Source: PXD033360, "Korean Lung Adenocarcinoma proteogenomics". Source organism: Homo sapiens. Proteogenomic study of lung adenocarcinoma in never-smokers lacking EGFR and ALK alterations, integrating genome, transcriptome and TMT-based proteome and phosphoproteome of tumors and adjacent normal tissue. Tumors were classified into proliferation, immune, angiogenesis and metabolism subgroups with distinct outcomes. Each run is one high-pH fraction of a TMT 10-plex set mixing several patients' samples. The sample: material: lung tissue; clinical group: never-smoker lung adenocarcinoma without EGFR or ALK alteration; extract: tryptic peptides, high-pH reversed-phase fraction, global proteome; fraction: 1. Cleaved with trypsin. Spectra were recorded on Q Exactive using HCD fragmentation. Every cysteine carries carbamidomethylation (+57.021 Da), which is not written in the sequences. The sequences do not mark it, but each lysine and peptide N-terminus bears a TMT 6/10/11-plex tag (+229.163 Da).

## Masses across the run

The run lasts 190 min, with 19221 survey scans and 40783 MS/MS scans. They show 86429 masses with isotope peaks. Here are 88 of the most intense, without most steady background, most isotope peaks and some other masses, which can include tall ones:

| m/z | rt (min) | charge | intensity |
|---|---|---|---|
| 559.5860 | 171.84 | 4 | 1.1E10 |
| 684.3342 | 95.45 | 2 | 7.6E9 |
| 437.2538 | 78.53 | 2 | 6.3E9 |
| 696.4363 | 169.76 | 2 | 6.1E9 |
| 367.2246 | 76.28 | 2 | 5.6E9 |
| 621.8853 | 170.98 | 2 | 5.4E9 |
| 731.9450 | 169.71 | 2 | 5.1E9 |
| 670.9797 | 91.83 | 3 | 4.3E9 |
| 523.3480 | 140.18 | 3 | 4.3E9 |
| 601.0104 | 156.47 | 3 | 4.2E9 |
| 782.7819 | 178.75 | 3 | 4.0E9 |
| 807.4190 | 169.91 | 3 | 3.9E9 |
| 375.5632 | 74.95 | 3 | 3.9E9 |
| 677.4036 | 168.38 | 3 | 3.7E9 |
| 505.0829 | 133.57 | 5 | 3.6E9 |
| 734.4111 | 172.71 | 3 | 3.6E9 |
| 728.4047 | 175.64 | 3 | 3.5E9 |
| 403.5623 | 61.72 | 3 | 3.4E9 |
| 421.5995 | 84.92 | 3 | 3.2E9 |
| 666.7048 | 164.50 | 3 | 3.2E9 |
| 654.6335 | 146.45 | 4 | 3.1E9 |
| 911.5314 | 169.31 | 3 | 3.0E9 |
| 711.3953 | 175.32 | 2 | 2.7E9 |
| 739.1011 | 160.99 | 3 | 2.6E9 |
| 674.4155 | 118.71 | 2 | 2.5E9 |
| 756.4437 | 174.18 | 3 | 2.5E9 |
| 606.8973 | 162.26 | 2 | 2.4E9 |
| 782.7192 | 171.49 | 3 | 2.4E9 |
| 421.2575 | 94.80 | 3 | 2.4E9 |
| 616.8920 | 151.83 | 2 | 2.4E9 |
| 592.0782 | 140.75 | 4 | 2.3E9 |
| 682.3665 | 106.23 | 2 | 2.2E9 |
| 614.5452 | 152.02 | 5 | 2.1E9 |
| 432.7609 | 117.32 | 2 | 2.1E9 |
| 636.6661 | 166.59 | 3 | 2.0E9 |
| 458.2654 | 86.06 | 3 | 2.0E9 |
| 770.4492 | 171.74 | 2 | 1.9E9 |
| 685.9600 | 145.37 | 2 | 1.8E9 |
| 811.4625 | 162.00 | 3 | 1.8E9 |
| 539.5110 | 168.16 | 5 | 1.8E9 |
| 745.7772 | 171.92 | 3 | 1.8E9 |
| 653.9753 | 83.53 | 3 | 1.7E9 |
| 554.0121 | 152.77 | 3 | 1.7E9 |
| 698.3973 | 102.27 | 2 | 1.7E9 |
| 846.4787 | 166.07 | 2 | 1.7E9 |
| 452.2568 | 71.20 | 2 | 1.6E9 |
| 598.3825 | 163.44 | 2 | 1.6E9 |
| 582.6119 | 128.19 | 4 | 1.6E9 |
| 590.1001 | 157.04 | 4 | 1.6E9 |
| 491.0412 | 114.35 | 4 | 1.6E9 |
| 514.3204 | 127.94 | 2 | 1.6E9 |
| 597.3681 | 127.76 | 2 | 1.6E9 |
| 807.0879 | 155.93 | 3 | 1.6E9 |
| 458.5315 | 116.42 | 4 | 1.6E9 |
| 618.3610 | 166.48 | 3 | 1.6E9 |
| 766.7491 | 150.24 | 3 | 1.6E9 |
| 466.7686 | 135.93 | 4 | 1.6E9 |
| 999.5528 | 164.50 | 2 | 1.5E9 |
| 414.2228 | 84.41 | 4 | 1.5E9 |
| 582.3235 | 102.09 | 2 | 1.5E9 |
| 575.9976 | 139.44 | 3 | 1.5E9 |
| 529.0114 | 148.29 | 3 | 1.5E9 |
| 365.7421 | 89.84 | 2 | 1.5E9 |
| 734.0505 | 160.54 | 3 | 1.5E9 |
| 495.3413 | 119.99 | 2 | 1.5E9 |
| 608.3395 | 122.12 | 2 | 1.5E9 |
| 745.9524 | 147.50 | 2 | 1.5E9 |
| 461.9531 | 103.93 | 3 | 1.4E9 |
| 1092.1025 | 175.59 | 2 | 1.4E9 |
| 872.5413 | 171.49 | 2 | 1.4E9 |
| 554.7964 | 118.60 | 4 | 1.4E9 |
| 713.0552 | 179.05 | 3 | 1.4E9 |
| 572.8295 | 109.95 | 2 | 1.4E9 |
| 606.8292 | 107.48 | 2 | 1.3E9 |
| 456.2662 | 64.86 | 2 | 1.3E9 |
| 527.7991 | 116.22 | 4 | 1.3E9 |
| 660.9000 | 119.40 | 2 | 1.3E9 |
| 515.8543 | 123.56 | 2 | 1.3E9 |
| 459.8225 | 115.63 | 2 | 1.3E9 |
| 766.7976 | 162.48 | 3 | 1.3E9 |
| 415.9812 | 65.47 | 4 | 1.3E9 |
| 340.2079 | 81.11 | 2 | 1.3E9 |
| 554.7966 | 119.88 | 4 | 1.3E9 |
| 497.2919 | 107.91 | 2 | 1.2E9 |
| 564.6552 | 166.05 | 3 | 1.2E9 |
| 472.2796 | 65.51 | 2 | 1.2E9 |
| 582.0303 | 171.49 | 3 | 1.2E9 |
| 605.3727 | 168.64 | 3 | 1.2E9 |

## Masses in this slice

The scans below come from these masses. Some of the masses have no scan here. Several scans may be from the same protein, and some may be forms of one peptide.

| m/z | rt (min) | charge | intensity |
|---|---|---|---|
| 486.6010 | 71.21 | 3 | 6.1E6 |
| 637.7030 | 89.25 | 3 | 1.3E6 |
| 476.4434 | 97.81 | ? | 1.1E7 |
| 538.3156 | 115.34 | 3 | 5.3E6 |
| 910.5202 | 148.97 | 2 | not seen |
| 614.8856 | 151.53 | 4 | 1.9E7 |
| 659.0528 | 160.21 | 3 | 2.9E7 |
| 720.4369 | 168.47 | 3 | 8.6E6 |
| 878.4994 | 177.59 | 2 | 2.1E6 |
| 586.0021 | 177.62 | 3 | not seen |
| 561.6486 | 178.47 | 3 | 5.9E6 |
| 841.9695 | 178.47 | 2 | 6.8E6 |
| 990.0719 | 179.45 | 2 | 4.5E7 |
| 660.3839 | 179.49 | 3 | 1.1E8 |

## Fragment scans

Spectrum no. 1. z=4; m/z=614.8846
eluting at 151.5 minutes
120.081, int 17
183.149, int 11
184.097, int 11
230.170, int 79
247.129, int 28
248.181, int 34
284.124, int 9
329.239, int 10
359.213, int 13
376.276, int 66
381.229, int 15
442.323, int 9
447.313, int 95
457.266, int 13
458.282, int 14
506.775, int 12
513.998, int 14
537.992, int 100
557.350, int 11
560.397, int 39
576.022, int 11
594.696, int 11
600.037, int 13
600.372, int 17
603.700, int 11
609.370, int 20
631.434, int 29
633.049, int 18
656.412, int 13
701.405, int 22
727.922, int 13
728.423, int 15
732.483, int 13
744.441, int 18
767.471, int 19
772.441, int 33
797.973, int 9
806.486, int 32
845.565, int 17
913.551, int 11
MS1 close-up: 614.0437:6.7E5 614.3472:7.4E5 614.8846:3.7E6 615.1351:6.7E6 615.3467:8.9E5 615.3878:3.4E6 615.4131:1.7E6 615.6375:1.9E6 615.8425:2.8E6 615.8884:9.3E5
Top candidate: EVFRPLKPADLTALAK (confidence 0.99)
Identified fragments: imm. F = 120.08, cleaved tag = 230.17, internal PAD = 284.12, b1 = 359.21, y1 = 376.28, b4++ = 381.23, y2 = 447.31, b2 = 458.28, b10+++ = 537.99, y3 = 560.40, b12+++ = 609.37, y4 = 631.43, b13+++ = 633.05, b7-NH3++ = 656.41, y5 = 732.48, b10-NH3++ = 797.97, b10++ = 806.49, y6 = 845.57, b12++ = 913.55

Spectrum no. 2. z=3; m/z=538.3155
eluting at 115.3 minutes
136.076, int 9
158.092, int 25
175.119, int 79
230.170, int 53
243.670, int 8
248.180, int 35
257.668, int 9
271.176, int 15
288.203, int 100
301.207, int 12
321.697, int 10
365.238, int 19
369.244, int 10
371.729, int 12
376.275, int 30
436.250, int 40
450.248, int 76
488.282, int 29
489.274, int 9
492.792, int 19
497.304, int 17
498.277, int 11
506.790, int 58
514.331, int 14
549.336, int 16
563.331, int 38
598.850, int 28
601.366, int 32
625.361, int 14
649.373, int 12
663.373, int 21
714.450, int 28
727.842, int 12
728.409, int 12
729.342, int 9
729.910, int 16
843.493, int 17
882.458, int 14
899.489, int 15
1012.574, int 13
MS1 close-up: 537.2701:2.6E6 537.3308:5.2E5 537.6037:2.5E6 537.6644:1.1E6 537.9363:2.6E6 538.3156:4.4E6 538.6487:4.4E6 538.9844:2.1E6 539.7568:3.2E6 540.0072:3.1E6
Top candidate: RQQQELIAELR (confidence 0.99)
Identified fragments: y1-NH3 = 158.09, y1 = 175.12, cleaved tag = 230.17, b2++ = 257.67, y2-NH3 = 271.18, y2 = 288.20, b3++ = 321.70, b5++ = 450.25, y4 = 488.28, b2-NH3 = 497.30, b6-NH3++ = 498.28, b6++ = 506.79, b2 = 514.33, b7++ = 563.33, b8++ = 598.85, y5 = 601.37, b3-NH3 = 625.36, b9++ = 663.37, y6 = 714.45, y7 = 843.49, b5-NH3 = 882.46, b5 = 899.49, b6 = 1012.57

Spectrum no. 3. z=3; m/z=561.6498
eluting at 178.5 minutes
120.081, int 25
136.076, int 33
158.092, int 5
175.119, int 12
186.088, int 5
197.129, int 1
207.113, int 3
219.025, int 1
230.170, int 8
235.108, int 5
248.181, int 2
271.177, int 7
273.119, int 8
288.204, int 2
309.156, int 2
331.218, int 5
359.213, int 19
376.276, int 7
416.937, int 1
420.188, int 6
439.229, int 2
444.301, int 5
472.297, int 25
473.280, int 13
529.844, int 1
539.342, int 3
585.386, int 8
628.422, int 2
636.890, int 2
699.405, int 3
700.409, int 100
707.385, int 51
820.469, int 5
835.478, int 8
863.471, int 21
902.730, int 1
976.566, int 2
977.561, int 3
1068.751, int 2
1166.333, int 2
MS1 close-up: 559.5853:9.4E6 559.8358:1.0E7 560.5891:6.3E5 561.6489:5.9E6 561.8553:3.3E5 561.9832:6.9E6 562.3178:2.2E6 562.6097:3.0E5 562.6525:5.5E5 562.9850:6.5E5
Top candidate: EILDYIFSGQIR (confidence 0.99)
Identified fragments: imm. F = 120.08, imm. Y = 136.08, y1-NH3 = 158.09, y1 = 175.12, internal GQ = 186.09, internal FS-CO = 207.11, cleaved tag = 230.17, internal FS = 235.11, y2-NH3 = 271.18, internal SGQ = 273.12, y2 = 288.20, a1 = 331.22, b1 = 359.21, internal FSGQ = 420.19, a2 = 444.30, b2 = 472.30, y4 = 473.28, b3 = 585.39, b4 = 700.41, y6 = 707.39, y7 = 820.47, a5 = 835.48, b5 = 863.47, b6 = 976.57, b6 isotope = 977.56

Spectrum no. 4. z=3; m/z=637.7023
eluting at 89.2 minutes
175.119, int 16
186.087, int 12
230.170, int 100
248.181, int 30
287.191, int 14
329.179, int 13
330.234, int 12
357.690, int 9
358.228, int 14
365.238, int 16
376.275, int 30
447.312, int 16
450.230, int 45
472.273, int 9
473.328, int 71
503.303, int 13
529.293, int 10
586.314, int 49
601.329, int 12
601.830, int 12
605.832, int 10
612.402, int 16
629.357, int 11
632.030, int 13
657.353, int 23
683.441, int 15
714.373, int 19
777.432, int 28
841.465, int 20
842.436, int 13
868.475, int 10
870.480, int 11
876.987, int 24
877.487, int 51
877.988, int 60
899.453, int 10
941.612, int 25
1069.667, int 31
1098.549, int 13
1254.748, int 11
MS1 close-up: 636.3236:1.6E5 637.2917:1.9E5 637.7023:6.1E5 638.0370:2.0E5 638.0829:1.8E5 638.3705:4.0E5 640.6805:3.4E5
Top candidate: GAGGGGAGQGAGALARPK (confidence 0.99)
Identified fragments: internal GQ = 186.09, cleaved tag = 230.17, b1 = 287.19, a2 = 330.23, b2 = 358.23, y1 = 376.28, b4 = 472.27, y2 = 473.33, b5 = 529.29, b6 = 586.31, y3-NH3 = 612.40, a7 = 629.36, precursor-NH3+++ = 632.03, b7 = 657.35, y4-NH3 = 683.44, b8 = 714.37, y16++ = 777.43, b9 = 842.44, b10 = 899.45, y7 = 941.61, y9 = 1069.67, b13 = 1098.55, y11 = 1254.75

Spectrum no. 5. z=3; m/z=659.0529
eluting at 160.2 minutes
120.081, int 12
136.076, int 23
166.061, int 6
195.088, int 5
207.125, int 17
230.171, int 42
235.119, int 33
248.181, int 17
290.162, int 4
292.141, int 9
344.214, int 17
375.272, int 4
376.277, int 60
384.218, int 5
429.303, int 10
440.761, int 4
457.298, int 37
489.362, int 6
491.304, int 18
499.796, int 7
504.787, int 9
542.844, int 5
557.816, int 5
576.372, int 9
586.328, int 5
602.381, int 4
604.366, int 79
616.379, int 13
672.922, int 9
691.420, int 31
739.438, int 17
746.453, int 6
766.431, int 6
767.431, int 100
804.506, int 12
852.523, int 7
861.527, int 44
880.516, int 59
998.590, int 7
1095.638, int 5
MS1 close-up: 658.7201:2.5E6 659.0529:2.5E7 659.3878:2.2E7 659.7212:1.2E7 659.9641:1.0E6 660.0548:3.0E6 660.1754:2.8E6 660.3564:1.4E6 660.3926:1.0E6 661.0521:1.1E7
Top candidate: NLFYLPHGLSIDK (confidence 0.99)
Identified fragments: imm. F = 120.08, imm. Y = 136.08, internal HG = 195.09, internal PH-CO = 207.13, cleaved tag = 230.17, internal PH = 235.12, internal PHG = 292.14, b1 = 344.21, y1 = 376.28, a2 = 429.30, b2 = 457.30, y2 = 491.30, y7++ = 499.80, b7++ = 557.82, a3 = 576.37, b8++ = 586.33, b3 = 604.37, y4 = 691.42, a4 = 739.44, b4 = 767.43, y5 = 804.51, a5 = 852.52, y6 = 861.53, b5 = 880.52, y7 = 998.59, y8 = 1095.64

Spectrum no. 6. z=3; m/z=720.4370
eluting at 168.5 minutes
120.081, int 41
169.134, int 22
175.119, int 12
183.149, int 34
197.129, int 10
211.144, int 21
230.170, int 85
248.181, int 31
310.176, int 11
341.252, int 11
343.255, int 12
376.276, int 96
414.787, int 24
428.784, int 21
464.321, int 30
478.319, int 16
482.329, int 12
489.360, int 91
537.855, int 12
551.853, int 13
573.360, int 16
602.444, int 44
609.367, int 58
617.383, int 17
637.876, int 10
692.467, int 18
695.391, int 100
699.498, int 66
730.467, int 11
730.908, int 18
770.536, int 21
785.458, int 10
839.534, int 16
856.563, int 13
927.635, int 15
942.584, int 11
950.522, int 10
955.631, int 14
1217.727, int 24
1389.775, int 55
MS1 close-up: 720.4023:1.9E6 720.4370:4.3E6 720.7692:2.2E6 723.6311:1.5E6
Top candidate: IRPIFVFDGDAPLLK (confidence 0.99)
Identified fragments: imm. F = 120.08, internal PI-CO = 183.15, internal PI = 211.14, cleaved tag = 230.17, b1 = 343.26, y1 = 376.28, b5++ = 428.78, b6++ = 478.32, b2-NH3 = 482.33, y2 = 489.36, b7++ = 551.85, y3 = 602.44, b8++ = 609.37, b9++ = 637.88, b4-NH3 = 692.47, b10++ = 695.39, y4 = 699.50, b11++ = 730.91, y5 = 770.54, b5-NH3 = 839.53, b5 = 856.56, a6 = 927.64, y7 = 942.58, b6 = 955.63, b8 = 1217.73, b10 = 1389.78

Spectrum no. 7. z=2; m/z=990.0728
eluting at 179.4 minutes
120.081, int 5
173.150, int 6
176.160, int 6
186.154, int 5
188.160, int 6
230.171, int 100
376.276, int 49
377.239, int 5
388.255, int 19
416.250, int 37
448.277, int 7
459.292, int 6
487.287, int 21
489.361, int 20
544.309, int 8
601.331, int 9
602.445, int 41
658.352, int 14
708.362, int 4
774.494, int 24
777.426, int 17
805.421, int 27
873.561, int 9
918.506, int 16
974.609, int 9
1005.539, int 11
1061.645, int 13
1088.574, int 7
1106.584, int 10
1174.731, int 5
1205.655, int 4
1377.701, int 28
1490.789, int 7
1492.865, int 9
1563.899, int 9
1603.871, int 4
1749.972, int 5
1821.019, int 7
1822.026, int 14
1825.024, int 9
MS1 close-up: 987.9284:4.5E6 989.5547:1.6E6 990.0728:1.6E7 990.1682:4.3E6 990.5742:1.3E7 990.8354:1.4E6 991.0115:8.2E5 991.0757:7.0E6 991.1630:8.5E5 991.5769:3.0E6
Top candidate: WAGGGFLSTVGDLLK (confidence 0.99)
Identified fragments: imm. F = 120.08, cleaved tag = 230.17, y1 = 376.28, a1 = 388.26, b1 = 416.25, a2 = 459.29, b2 = 487.29, y2 = 489.36, b3 = 544.31, b4 = 601.33, y3 = 602.45, b5 = 658.35, y5 = 774.49, a6 = 777.43, b6 = 805.42, y6 = 873.56, b7 = 918.51, y7 = 974.61, b8 = 1005.54, y8 = 1061.65, b9-H2O = 1088.57, b9 = 1106.58, y9 = 1174.73, b10 = 1205.66, b12 = 1377.70, b13 = 1490.79, y13 = 1492.87, y14 = 1563.90, b14 = 1603.87

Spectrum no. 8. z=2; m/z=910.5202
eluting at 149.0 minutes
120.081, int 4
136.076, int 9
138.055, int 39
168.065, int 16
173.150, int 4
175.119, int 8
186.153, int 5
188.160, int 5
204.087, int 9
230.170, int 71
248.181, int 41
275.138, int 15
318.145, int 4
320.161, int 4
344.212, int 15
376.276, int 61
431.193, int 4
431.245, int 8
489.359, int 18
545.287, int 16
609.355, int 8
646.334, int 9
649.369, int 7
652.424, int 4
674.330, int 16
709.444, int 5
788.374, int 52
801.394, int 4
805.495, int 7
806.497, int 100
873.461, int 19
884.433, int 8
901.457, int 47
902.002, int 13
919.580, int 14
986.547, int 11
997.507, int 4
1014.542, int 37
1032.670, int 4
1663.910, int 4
Top candidate: NSNENLLPGYLK (confidence 0.99)
Identified fragments: imm. Y = 136.08, cleaved tag = 230.17, internal PGY = 318.15, b1 = 344.21, y1 = 376.28, b2 = 431.25, y2 = 489.36, b3 = 545.29, a4 = 646.33, y3 = 652.42, b4 = 674.33, y4 = 709.44, b5 = 788.37, y5 = 806.50, a6 = 873.46, b6-NH3 = 884.43, b6 = 901.46, precursor-NH3++ = 902.00, y6 = 919.58, a7 = 986.55, b7-NH3 = 997.51, b7 = 1014.54, y7 = 1032.67

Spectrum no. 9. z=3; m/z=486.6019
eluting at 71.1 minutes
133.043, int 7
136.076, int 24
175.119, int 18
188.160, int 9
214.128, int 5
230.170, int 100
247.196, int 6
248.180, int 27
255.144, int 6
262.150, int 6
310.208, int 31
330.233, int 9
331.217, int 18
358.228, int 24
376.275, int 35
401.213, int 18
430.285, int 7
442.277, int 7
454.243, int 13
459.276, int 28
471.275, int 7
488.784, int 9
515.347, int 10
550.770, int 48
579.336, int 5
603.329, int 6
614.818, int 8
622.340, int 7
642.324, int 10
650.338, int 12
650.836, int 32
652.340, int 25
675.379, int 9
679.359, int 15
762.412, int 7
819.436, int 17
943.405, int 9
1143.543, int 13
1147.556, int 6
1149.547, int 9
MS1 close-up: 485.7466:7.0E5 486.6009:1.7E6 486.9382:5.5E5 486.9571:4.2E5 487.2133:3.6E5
Top candidate: QTYGSCRK (confidence 0.99)
Identified fragments: imm. C(cam) = 133.04, imm. Y = 136.08, cleaved tag = 230.17, a1 = 330.23, b1 = 358.23, y1 = 376.28, b2 = 459.28, y2-NH3 = 515.35, b3 = 622.34, y3-NH3 = 675.38, b4 = 679.36, y4-NH3 = 762.41, y5-NH3 = 819.44

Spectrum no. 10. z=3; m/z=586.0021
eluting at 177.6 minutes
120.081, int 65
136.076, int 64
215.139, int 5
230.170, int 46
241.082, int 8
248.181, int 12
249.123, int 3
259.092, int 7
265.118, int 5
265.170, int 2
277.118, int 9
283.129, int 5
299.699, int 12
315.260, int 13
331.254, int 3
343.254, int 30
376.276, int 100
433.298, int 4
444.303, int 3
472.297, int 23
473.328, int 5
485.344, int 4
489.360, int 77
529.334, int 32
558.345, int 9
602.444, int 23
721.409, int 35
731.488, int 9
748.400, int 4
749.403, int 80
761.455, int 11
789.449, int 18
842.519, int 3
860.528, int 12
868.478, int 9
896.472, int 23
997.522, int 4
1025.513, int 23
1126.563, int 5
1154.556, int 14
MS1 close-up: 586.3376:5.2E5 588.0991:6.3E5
Top candidate: LENYFEELLK (confidence 0.99)
Identified fragments: imm. F = 120.08, imm. Y = 136.08, cleaved tag = 230.17, internal EE-H2O = 241.08, internal FE-CO = 249.12, internal EE = 259.09, internal FE = 277.12, a1 = 315.26, b1 = 343.25, y1 = 376.28, a2 = 444.30, b2 = 472.30, y2 = 489.36, a3 = 558.35, y3 = 602.44, a4 = 721.41, y4 = 731.49, b4 = 749.40, y5-H2O = 842.52, y5 = 860.53, a5 = 868.48, b5 = 896.47, a6 = 997.52, b6 = 1025.51, a7 = 1126.56, b7 = 1154.56

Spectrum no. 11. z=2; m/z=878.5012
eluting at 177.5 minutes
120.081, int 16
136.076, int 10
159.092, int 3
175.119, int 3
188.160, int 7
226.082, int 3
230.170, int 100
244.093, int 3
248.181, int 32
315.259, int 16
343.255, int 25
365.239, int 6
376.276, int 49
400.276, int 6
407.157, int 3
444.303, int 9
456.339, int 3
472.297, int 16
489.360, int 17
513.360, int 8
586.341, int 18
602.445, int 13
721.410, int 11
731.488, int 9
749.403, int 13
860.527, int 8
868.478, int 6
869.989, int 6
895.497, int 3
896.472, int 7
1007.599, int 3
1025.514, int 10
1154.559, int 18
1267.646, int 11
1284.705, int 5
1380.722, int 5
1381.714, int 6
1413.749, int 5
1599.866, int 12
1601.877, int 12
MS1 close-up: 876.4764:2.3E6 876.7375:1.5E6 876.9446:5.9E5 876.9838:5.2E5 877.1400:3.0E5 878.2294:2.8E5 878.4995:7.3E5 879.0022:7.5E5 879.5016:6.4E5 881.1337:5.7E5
The same neutral mass as scan 10, at another charge and at about the same time. Shared peaks include that scan's b5, b6, b7, y1, y2, y3, y4 and y5.
Top candidate: LENYFEELLK (confidence 0.99)
Identified fragments: imm. F = 120.08, imm. Y = 136.08, internal EN-H2O = 226.08, cleaved tag = 230.17, internal EN = 244.09, a1 = 315.26, b1 = 343.26, y1 = 376.28, internal ENY = 407.16, a2 = 444.30, b2 = 472.30, y2 = 489.36, b3 = 586.34, y3 = 602.45, a4 = 721.41, y4 = 731.49, b4 = 749.40, y5 = 860.53, a5 = 868.48, precursor-NH3++ = 869.99, b5 = 896.47, y6 = 1007.60, b6 = 1025.51, b7 = 1154.56, b8 = 1267.65, y8 = 1284.71, b9 = 1380.72, b9 isotope = 1381.71, y9 = 1413.75

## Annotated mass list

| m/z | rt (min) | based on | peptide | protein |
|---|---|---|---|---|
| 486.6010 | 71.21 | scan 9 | QTYGSCRK | LACTB |
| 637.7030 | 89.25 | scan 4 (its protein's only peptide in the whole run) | GAGGGGAGQGAGALARPK | CBX6 (rests on one peptide) |
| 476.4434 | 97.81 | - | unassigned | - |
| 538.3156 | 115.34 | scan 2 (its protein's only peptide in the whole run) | RQQQELIAELR | FMNL2 (rests on one peptide) |
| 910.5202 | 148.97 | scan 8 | NSNENLLPGYLK | LACTB |
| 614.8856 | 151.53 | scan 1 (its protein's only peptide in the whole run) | EVFRPLKPADLTALAK | MAP4K4 (rests on one peptide) |
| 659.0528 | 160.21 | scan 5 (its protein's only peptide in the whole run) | NLFYLPHGLSIDK | PAM (rests on one peptide) |
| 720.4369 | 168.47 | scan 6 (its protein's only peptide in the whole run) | IRPIFVFDGDAPLLK | ERCC5 (rests on one peptide) |
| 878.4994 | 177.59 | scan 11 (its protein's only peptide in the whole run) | LENYFEELLK | TRIM24 (rests on one peptide) |
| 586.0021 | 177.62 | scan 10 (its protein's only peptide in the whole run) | LENYFEELLK | TRIM24 (rests on one peptide) |
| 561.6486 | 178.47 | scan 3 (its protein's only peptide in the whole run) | EILDYIFSGQIR | GAN (rests on one peptide) |
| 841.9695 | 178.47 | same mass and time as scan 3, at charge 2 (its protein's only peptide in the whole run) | EILDYIFSGQIR | GAN (rests on one peptide) |
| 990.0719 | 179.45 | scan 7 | WAGGGFLSTVGDLLK | LACTB |
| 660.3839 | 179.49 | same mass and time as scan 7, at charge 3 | WAGGGFLSTVGDLLK | LACTB |

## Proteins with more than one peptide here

- Scans 7, 8 and 9: 3 peptides of Serine beta-lactamase-like protein LACTB, mitochondrial (LACTB, P83111). These scans cover residues 395-409, 425-436 and 471-478 of its 547 residues.